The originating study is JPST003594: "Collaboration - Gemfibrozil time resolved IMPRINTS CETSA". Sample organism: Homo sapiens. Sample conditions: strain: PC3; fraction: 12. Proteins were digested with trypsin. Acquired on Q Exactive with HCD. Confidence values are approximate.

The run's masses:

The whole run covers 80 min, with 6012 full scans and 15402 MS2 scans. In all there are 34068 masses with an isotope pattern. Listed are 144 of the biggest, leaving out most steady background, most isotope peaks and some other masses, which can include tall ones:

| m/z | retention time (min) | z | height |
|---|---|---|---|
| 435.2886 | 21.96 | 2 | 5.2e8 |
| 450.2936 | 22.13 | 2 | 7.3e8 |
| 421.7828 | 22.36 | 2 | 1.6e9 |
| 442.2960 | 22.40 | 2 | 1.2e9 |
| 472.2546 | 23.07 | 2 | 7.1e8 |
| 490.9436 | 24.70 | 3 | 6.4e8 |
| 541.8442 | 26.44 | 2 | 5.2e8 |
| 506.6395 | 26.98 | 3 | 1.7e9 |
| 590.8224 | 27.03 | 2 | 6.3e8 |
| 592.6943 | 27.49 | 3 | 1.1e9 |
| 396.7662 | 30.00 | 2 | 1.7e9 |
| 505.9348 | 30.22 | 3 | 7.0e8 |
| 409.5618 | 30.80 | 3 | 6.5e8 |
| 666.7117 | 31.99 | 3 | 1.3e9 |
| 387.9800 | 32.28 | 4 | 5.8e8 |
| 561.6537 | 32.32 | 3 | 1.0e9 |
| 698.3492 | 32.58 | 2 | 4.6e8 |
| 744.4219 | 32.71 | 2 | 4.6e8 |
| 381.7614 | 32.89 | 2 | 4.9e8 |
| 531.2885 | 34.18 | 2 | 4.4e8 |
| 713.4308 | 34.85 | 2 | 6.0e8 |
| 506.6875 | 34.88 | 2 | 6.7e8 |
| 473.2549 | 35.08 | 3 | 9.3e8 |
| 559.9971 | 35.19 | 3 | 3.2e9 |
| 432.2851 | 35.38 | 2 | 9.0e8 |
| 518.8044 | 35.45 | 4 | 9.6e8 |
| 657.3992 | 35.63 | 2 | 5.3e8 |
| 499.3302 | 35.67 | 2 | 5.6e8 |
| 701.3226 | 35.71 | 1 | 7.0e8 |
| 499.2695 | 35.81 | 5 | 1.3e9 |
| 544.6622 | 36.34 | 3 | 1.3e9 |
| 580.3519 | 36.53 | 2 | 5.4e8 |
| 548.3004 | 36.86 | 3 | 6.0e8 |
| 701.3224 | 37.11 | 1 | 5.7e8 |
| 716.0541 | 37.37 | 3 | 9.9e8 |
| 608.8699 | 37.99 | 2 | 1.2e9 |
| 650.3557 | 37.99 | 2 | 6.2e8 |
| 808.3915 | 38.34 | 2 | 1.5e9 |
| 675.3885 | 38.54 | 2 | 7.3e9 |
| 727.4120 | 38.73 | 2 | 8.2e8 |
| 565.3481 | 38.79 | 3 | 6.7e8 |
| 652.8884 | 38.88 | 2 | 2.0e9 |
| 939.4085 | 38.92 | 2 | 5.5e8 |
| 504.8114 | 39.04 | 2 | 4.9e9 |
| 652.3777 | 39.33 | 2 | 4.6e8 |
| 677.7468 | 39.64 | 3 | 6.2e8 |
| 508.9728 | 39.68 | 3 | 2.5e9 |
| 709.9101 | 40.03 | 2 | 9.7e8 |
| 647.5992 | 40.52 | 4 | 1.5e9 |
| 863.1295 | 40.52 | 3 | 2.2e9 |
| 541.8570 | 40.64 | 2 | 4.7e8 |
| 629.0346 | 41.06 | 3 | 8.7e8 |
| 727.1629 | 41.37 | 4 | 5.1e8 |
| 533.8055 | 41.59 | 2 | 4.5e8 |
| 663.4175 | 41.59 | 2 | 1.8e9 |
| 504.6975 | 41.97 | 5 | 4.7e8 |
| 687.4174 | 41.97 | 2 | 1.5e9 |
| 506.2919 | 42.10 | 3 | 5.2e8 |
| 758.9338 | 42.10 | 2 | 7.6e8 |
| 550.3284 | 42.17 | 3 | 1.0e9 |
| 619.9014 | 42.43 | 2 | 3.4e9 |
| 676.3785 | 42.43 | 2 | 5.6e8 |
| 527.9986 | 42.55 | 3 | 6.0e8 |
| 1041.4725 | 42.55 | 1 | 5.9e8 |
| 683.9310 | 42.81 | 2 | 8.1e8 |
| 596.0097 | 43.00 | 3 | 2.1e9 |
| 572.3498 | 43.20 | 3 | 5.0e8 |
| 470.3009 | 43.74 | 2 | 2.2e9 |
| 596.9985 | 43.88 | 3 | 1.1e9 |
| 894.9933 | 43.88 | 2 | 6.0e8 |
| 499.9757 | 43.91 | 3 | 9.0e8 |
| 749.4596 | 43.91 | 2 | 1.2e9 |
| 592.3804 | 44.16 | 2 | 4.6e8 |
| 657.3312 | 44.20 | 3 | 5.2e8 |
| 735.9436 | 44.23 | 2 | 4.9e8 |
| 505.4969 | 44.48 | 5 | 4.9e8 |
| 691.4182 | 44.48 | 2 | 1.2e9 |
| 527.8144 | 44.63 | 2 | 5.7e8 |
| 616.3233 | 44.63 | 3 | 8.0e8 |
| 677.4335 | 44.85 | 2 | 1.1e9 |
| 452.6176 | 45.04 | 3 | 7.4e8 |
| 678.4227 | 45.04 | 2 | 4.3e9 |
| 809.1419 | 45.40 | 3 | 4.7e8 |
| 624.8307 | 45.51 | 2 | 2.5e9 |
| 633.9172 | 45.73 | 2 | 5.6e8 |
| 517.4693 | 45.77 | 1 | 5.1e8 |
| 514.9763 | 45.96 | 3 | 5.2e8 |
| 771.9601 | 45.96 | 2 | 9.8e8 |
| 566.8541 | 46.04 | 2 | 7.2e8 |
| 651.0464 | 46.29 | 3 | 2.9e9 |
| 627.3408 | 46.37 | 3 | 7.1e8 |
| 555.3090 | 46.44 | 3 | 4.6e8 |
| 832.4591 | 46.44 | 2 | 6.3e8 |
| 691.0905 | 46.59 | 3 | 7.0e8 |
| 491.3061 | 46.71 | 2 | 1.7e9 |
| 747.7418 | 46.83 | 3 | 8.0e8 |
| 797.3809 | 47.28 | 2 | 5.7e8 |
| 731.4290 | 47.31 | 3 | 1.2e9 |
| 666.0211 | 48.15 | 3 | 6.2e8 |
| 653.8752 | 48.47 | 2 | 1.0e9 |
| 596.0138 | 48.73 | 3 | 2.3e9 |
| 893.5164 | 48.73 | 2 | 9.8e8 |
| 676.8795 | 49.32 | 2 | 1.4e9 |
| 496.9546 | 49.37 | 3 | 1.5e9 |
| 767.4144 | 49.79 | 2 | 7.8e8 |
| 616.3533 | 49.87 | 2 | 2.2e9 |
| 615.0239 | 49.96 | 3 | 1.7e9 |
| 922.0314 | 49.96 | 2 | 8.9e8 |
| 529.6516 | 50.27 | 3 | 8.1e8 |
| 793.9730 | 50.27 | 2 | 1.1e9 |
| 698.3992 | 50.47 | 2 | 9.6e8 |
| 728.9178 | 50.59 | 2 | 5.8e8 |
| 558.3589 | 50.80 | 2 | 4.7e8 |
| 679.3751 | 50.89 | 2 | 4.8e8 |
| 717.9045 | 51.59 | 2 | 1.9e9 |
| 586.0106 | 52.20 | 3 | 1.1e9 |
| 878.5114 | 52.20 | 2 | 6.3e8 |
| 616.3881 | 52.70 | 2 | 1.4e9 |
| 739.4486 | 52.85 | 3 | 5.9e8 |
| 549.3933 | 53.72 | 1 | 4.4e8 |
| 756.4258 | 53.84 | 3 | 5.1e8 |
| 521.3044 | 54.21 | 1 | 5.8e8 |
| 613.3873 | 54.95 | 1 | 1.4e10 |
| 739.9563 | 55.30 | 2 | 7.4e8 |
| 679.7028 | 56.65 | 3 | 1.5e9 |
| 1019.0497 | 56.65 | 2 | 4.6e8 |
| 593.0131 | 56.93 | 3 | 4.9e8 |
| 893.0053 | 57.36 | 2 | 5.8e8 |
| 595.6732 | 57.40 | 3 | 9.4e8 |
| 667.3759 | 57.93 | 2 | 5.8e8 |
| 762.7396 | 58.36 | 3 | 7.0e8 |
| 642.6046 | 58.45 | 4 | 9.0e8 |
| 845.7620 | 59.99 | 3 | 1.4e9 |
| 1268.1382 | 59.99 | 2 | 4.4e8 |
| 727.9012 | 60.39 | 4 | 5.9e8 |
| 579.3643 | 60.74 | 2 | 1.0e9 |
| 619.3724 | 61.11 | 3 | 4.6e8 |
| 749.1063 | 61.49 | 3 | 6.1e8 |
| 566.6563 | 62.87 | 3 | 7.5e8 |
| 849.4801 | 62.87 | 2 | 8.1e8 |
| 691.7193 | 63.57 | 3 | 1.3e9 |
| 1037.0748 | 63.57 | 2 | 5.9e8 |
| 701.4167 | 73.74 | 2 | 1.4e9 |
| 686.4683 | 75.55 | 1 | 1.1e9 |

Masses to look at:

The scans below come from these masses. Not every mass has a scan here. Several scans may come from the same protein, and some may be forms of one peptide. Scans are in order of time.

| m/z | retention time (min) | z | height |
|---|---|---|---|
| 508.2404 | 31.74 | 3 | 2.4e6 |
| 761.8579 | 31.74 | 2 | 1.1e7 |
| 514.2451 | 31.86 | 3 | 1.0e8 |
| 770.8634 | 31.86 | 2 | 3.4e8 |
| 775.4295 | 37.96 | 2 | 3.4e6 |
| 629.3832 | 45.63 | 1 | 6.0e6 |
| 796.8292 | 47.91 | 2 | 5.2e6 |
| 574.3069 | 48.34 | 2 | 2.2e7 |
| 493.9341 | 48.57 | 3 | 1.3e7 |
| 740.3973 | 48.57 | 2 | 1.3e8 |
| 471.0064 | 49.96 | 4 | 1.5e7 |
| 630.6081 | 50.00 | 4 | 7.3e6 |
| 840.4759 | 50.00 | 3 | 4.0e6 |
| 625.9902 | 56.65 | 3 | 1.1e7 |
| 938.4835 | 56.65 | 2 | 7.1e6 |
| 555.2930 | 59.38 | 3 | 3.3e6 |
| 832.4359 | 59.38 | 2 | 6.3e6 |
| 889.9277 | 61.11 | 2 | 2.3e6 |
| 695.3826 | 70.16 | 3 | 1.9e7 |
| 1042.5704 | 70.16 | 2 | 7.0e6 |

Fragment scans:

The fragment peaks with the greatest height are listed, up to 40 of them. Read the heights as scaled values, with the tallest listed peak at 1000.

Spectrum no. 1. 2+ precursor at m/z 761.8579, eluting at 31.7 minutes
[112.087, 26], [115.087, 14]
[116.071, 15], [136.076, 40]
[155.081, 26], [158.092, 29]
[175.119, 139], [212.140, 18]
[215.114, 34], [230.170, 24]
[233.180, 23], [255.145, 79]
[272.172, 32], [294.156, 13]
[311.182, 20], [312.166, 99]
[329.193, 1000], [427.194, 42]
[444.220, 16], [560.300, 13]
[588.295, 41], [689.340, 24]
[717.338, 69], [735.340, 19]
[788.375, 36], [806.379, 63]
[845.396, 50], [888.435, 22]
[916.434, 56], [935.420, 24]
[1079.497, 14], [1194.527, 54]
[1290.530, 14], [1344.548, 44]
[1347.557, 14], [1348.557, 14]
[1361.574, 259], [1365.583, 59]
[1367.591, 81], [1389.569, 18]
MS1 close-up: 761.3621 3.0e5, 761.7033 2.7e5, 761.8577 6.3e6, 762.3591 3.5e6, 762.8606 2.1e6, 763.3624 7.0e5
Best match: [TMTpro]-D[Dehydrated]GEEAGAYDGPR
Match confidence: moderate
Alternatives: [TMTpro]-DGE[Dehydrated]EAGAYDGPR (very low)
The doubt is over which residue is modified.
Matched peaks for the leading candidate: 112.087 is immonium R-17, 136.076 is immonium Y, 155.081 is internal-GP, 158.092 is y1-17, 175.119 is y1, 255.145 is y2-17, 272.172 is y2, 311.182 is y3-18, 312.166 is y3-17, 329.193 is y3, 427.194 is y4-17, 444.220 is y4, 560.300 is a3, 588.295 is b3, 689.340 is a4, 717.338 is b4, 735.340 is y7, 788.375 is b5, 806.379 is y8, 845.396 is b6, 888.435 is a7, 916.434 is b7, 935.420 is y9, 1079.497 is b8, 1194.527 is b9

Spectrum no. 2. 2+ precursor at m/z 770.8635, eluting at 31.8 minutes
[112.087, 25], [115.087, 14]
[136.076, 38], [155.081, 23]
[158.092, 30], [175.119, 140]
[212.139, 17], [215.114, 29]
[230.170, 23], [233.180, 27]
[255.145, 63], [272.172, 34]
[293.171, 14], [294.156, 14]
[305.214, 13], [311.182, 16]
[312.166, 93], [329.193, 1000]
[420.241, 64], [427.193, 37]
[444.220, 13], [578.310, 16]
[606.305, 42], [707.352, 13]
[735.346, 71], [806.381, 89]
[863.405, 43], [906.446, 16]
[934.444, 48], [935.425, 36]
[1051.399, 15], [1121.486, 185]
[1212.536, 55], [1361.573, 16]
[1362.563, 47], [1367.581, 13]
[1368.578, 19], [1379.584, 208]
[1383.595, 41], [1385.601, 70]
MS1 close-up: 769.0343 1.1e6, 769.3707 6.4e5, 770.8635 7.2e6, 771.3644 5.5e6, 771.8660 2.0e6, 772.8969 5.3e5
Best match: [TMTpro]-DGEEAGAYDGPR
Match confidence: very high
Matched peaks: 112.087 is immonium R-17, 136.076 is immonium Y, 155.081 is internal-GP, 158.092 is y1-17, 175.119 is y1, 255.145 is y2-17, 272.172 is y2, 305.214 is cleaved tag, 311.182 is y3-18, 312.166 is y3-17, 329.193 is y3, 420.241 is b1, 427.193 is y4-17, 444.220 is y4, 578.310 is a3, 606.305 is b3, 707.352 is a4, 735.346 is b4, 806.381 is b5, 863.405 is b6, 906.446 is a7, 934.444 is b7, 935.425 is y9, 1121.486 is y11, 1212.536 is b9

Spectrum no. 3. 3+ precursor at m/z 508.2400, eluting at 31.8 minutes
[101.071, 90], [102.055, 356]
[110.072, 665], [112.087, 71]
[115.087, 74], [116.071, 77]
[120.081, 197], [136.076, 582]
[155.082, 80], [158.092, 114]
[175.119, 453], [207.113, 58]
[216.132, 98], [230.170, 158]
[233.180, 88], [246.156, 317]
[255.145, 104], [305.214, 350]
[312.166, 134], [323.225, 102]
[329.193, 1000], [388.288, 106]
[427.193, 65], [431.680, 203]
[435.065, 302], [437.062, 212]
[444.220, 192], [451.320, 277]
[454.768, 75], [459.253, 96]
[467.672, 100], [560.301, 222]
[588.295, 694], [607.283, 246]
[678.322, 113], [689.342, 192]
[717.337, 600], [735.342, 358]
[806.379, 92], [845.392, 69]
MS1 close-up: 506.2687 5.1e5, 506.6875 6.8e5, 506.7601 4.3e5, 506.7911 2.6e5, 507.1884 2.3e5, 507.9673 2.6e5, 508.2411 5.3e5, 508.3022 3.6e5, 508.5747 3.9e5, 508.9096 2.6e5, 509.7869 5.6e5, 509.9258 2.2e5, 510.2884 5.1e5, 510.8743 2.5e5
Compared with scan 2, the neutral mass is about 18.01 Da lighter. Shared peaks include scan 2's y1, y3 and y4. Moved by the same mass: scan 2's b3 to 588.295, b4 to 717.337, b6 to 845.392.
Best match: [TMTpro]-D[Dehydrated]GEEAGAYDGPR
Match confidence: high
Matched peaks: 102.055 is immonium E, 112.087 is immonium R-17, 136.076 is immonium Y, 155.082 is internal-GP, 158.092 is y1-17, 175.119 is y1, 255.145 is y2-17, 305.214 is cleaved tag, 312.166 is y3-17, 329.193 is y3, 427.193 is y4-17, 444.220 is y4, 459.253 is b2, 560.301 is a3, 588.295 is b3, 607.283 is y5, 678.322 is y6, 689.342 is a4, 717.337 is b4, 735.342 is y7, 806.379 is y8, 845.392 is b6

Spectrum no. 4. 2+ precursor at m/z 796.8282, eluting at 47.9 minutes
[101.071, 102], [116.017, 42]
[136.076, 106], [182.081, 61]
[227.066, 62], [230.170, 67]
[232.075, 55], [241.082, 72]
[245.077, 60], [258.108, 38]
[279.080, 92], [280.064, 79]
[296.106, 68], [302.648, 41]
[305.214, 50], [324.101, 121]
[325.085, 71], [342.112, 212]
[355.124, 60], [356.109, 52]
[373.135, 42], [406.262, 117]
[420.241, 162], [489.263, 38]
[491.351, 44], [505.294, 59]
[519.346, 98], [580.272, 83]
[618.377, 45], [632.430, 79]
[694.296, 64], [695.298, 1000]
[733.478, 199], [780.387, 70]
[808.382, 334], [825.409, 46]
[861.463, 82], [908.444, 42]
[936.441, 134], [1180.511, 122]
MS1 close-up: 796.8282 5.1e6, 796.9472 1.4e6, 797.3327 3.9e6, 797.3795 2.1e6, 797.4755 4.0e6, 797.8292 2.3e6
Best match: [TMTpro]-DC[Carbamidomethyl]DLQEDAC[Carbamidomethyl]Y
Match confidence: very high
Matched peaks: 101.071 is immonium Q, 136.076 is immonium Y, 182.081 is y1, 227.066 is internal-ED-18, 232.075 is internal-AC[Carbamidomethyl], 245.077 is internal-ED, 258.108 is internal-QE, 305.214 is cleaved tag, 324.101 is y2-18, 342.112 is y2, 355.124 is internal-QED-18, 373.135 is internal-QED, 420.241 is b1, 580.272 is b2, 695.298 is b3, 780.387 is a4, 808.382 is b4, 908.444 is a5, 936.441 is b5, 1180.511 is b7

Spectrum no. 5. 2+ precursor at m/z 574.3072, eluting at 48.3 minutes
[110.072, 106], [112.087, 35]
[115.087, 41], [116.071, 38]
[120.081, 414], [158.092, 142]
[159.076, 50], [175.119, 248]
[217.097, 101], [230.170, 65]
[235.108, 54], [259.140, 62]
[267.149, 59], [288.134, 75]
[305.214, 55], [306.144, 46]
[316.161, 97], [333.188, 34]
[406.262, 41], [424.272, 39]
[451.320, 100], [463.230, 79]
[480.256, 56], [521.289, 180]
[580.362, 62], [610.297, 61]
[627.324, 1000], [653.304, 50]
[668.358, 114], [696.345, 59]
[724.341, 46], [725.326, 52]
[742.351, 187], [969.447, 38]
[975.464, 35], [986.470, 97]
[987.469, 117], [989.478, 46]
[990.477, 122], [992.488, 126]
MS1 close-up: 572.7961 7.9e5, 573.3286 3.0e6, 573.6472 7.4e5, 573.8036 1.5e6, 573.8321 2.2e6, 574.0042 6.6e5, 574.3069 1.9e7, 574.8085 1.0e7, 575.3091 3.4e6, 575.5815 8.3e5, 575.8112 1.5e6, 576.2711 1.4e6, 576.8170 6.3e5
Best match: [TMTpro]-TN[Deamidated]FFGTR
Match confidence: very high
Matched peaks: 112.087 is immonium R-17, 120.081 is immonium F, 158.092 is y1-17, 159.076 is internal-GT, 175.119 is y1, 259.140 is y2-17, 288.134 is internal-FGT-18, 305.214 is cleaved tag, 306.144 is internal-FGT, 316.161 is y3-17, 333.188 is y3, 406.262 is b1, 463.230 is y4-17, 480.256 is y4, 521.289 is b2, 610.297 is y5-17, 627.324 is y5, 668.358 is b3, 724.341 is y6-18, 725.326 is y6-17, 742.351 is y6

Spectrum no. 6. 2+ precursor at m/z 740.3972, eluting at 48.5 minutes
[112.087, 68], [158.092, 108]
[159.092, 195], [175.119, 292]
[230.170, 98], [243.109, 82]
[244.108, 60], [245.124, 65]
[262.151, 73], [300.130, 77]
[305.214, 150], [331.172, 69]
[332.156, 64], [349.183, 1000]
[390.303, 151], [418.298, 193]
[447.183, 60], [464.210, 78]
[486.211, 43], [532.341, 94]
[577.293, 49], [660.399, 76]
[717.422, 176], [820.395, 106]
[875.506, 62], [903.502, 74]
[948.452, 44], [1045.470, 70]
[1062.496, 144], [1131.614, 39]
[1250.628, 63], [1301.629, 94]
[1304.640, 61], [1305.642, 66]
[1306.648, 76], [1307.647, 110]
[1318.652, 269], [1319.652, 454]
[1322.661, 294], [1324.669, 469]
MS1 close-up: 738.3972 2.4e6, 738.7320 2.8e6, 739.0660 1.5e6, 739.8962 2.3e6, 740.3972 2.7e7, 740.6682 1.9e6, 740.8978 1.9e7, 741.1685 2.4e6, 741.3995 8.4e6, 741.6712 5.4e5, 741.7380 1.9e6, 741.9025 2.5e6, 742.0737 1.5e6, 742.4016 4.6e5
Best match: [TMTpro]-INQGWLDSSR
Match confidence: very high
Matched peaks: 112.087 is immonium R-17, 158.092 is y1-17, 159.092 is immonium W, 175.119 is y1, 243.109 is internal-NQ, 244.108 is internal-GW, 245.124 is y2-17, 262.151 is y2, 300.130 is internal-NQG, 305.214 is cleaved tag, 331.172 is y3-18, 332.156 is y3-17, 349.183 is y3, 390.303 is a1, 418.298 is b1, 447.183 is y4-17, 464.210 is y4, 486.211 is internal-NQGW, 532.341 is b2, 577.293 is y5, 660.399 is b3, 717.422 is b4, 820.395 is y7, 875.506 is a5, 903.502 is b5, 948.452 is y8, 1045.470 is y9-17, 1062.496 is y9, 1131.614 is b7

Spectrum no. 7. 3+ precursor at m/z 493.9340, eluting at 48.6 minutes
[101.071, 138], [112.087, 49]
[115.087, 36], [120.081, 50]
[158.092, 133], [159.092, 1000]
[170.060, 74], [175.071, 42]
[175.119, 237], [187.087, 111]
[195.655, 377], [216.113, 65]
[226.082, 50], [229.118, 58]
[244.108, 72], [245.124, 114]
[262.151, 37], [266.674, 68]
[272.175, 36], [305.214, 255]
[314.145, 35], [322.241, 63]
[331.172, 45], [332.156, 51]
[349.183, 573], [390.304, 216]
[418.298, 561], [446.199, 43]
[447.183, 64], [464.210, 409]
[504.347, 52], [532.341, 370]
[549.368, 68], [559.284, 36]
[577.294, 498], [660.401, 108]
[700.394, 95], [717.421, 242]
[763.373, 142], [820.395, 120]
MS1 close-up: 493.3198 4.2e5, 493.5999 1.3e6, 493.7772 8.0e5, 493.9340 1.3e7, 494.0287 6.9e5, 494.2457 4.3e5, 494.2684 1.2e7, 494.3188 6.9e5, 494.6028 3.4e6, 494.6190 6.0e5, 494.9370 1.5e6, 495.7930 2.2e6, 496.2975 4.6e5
The same neutral mass as scan 6, at another charge and at about the same time. Recurring here: scan 6's b3, b4, y1, y2, y3, y4, y5 and y7.
Best match: [TMTpro]-INQGWLDSSR
Match confidence: very high
Matched peaks: 101.071 is immonium Q, 112.087 is immonium R-17, 158.092 is y1-17, 159.092 is immonium W, 175.071 is internal-SS, 175.119 is y1, 216.113 is internal-GW-28, 229.118 is internal-LD, 244.108 is internal-GW, 245.124 is y2-17, 262.151 is y2, 305.214 is cleaved tag, 331.172 is y3-18, 332.156 is y3-17, 349.183 is y3, 390.304 is a1, 418.298 is b1, 446.199 is y4-18, 447.183 is y4-17, 464.210 is y4, 504.347 is a2, 532.341 is b2, 559.284 is y5-18, 577.294 is y5, 660.401 is b3, 700.394 is b4-17, 717.421 is b4, 763.373 is y6, 820.395 is y7

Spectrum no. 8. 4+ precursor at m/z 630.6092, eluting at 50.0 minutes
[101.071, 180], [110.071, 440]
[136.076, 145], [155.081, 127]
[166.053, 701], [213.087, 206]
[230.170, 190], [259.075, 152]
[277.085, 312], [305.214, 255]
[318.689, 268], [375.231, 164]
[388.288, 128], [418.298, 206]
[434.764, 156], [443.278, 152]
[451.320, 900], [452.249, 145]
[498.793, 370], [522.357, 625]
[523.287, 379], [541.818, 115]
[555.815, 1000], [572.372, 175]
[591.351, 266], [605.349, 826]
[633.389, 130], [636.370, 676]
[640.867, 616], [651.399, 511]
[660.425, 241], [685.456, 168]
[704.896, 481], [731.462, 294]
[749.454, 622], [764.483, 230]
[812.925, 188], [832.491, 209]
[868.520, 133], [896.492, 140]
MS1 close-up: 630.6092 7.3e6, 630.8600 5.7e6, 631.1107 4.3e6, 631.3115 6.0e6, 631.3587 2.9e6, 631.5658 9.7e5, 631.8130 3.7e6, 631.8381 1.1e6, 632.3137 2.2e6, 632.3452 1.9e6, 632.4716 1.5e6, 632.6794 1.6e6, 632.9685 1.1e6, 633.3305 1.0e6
Best match: [TMTpro]-ILEAHQNVAQM[Oxidation]SLIEAK[TMTpro]
Match confidence: very high
Matched peaks: 101.071 is immonium Q, 110.071 is immonium H, 305.214 is cleaved tag, 418.298 is b1, 434.764 is b5^2, 451.320 is y1, 498.793 is b6^2, 522.357 is y2, 555.815 is b7^2, 605.349 is b8^2, 633.389 is y3-18, 640.867 is b9^2, 651.399 is y3, 660.425 is b3, 704.896 is b10^2, 731.462 is b4, 764.483 is y4, 812.925 is b12-18^2, 868.520 is b5

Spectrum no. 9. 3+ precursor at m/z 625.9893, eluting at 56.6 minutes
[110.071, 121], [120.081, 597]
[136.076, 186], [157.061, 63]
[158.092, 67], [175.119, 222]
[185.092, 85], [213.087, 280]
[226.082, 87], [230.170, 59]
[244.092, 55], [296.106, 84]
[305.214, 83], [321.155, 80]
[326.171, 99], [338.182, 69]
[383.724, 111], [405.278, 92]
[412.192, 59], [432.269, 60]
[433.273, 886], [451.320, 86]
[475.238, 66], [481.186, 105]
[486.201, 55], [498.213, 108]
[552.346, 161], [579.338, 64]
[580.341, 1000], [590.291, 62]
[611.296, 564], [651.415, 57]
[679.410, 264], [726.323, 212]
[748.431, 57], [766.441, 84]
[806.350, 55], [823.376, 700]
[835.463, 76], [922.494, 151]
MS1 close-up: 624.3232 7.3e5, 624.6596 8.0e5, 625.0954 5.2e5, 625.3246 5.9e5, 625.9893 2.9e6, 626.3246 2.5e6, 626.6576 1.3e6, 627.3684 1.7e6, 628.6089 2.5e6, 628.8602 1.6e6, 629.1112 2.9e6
Best match: [TMTpro]-QFVSSSLPDIC[Carbamidomethyl]YR
Match confidence: very high
Matched peaks: 120.081 is immonium F, 136.076 is immonium Y, 158.092 is y1-17, 175.119 is y1, 185.092 is internal-PD-28, 213.087 is internal-PD, 305.214 is cleaved tag, 321.155 is y2-17, 326.171 is internal-LPD, 338.182 is y2, 405.278 is a1, 412.192 is y6^2, 433.273 is b1, 481.186 is y3-17, 486.201 is internal-PDIC[Carbamidomethyl], 498.213 is y3, 552.346 is a2, 580.341 is b2, 611.296 is y4, 651.415 is a3, 679.410 is b3, 726.323 is y5, 748.431 is b4-18, 766.441 is b4, 806.350 is y6-17, 823.376 is y6, 835.463 is b5-18, 922.494 is b6-18

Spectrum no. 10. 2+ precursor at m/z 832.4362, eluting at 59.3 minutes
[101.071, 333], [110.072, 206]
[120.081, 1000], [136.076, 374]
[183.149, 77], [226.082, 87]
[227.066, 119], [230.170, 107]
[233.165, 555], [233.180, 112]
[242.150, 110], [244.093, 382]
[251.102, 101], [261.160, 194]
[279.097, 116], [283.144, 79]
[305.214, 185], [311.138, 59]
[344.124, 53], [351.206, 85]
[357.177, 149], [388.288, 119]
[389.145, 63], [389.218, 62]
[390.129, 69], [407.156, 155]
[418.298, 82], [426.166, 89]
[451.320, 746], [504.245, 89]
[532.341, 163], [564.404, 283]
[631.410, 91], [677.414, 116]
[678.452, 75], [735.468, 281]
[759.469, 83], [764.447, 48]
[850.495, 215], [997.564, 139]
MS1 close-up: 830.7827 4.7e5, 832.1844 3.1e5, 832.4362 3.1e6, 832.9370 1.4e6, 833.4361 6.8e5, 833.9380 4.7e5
Best match: FLQDYFDGNLK[TMTpro]
Match confidence: very high
Matched peaks: 101.071 is immonium Q, 120.081 is immonium F, 136.076 is immonium Y, 233.165 is a2, 242.150 is internal-LQ, 244.093 is internal-QD, 251.102 is internal-DY-28, 261.160 is b2, 279.097 is internal-DY, 283.144 is internal-YF-28, 305.214 is cleaved tag, 311.138 is internal-YF, 357.177 is internal-LQD, 389.218 is b3, 407.156 is internal-QDY, 426.166 is internal-DYF, 451.320 is y1, 504.245 is b4, 564.404 is y2, 678.452 is y3, 735.468 is y4, 850.495 is y5, 997.564 is y6

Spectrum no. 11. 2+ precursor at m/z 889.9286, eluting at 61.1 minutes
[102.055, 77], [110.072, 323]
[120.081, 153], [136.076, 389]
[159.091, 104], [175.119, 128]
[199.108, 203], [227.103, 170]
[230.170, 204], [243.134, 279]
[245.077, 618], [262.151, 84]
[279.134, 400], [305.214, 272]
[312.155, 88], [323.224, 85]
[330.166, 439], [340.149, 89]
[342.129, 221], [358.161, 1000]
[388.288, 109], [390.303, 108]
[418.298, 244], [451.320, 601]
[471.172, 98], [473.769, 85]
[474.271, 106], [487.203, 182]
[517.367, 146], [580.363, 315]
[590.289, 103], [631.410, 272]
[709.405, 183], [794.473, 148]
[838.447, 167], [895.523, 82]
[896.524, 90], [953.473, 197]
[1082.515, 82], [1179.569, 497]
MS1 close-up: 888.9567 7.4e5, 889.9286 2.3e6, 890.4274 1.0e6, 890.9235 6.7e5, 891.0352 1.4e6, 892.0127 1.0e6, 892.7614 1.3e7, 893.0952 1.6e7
Best match: EDLELPEDEEEK[TMTpro]
Match confidence: very high
Matched peaks: 102.055 is a1, 199.108 is internal-PE-28, 227.103 is internal-PE, 243.134 is internal-LE, 245.077 is b2, 305.214 is cleaved tag, 330.166 is a3, 340.149 is b3-18, 342.129 is internal-PED, 358.161 is b3, 451.320 is y1, 471.172 is internal-PEDE, 487.203 is b4, 580.363 is y2, 590.289 is y7^2, 709.405 is y3, 838.447 is y4, 953.473 is y5, 1082.515 is y6, 1179.569 is y7

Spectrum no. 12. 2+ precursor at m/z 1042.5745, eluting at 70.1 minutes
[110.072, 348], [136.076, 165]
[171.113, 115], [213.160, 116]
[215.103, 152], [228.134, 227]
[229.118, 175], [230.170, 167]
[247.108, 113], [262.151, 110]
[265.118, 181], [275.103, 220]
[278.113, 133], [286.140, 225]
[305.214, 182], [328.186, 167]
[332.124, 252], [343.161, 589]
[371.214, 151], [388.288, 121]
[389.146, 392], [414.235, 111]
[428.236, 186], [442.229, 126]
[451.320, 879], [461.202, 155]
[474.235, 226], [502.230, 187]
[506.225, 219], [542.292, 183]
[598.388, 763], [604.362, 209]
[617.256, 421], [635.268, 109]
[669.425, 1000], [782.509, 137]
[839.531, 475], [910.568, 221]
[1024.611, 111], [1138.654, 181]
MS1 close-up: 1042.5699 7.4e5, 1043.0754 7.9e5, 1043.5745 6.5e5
Best match: EYGGLDVLVNNAGIAFK[TMTpro]
Match confidence: very high
Matched peaks: 136.076 is immonium Y, 171.113 is internal-GL, 213.160 is internal-VL, 215.103 is internal-DV, 228.134 is internal-GGL, 229.118 is internal-LD, 265.118 is a2, 275.103 is b2-18, 278.113 is internal-YGG, 286.140 is internal-GLD, 305.214 is cleaved tag, 328.186 is internal-LDV, 332.124 is b3-18, 343.161 is internal-GGLD, 389.146 is b4-18, 451.320 is y1, 502.230 is b5-18, 598.388 is y2, 617.256 is b6-18, 635.268 is b6, 669.425 is y3, 782.509 is y4, 839.531 is y5, 910.568 is y6, 1024.611 is y7, 1138.654 is y8

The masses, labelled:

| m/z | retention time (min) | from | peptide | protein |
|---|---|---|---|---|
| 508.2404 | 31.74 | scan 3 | [TMTpro]-D[Dehydrated]GEEAGAYDGPR | PDIA3 |
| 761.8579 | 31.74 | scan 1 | [TMTpro]-D[Dehydrated]GEEAGAYDGPR (site uncertain) | PDIA3 |
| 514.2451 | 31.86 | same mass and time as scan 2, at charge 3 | [TMTpro]-DGEEAGAYDGPR | PDIA3 |
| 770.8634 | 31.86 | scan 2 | [TMTpro]-DGEEAGAYDGPR | PDIA3 |
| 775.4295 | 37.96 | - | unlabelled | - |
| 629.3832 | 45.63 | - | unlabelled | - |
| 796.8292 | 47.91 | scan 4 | [TMTpro]-DC[Carbamidomethyl]DLQEDAC[Carbamidomethyl]Y | CNBP |
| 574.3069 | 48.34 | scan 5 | [TMTpro]-TN[Deamidated]FFGTR | CBR1 |
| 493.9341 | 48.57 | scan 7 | [TMTpro]-INQGWLDSSR | FERMT2 |
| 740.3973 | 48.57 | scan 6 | [TMTpro]-INQGWLDSSR | FERMT2 |
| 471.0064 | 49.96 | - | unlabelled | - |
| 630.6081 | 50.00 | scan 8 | [TMTpro]-ILEAHQNVAQM[Oxidation]SLIEAK[TMTpro] | FERMT2 |
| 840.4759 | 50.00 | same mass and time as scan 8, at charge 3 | [TMTpro]-ILEAHQNVAQM[Oxidation]SLIEAK[TMTpro] | FERMT2 |
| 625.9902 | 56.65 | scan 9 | [TMTpro]-QFVSSSLPDIC[Carbamidomethyl]YR | CNBP |
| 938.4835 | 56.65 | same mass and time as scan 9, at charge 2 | [TMTpro]-QFVSSSLPDIC[Carbamidomethyl]YR | CNBP |
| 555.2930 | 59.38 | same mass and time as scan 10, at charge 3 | FLQDYFDGNLK[TMTpro] | PDIA3 |
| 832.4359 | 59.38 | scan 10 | FLQDYFDGNLK[TMTpro] | PDIA3 |
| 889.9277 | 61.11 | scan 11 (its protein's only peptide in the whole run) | EDLELPEDEEEK[TMTpro] | HSP90AA4P (rests on one peptide) |
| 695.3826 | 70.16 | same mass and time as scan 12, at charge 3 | EYGGLDVLVNNAGIAFK[TMTpro] | CBR1 |
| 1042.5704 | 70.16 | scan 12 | EYGGLDVLVNNAGIAFK[TMTpro] | CBR1 |

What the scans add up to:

- Scans 1, 2, 3 and 10: 2 peptides of Protein disulfide-isomerase A3 (PDIA3, P30101). These scans cover residues 108-119 and 352-362 of its 505 residues.
- Scans 4 and 9: 2 peptides of CCHC-type zinc finger nucleic acid binding protein (CNBP, P62633). These scans cover residues 44-56 and 66-75 of its 177 residues.
- Scans 5 and 12: 2 peptides of Carbonyl reductase [NADPH] 1 (CBR1, P16152). These scans cover residues 80-96 and 113-119 of its 277 residues.
- Scans 6, 7 and 8: 2 peptides of Fermitin family homolog 2 (FERMT2, Q96AC1). These scans cover residues 248-257 and 539-555 of its 680 residues.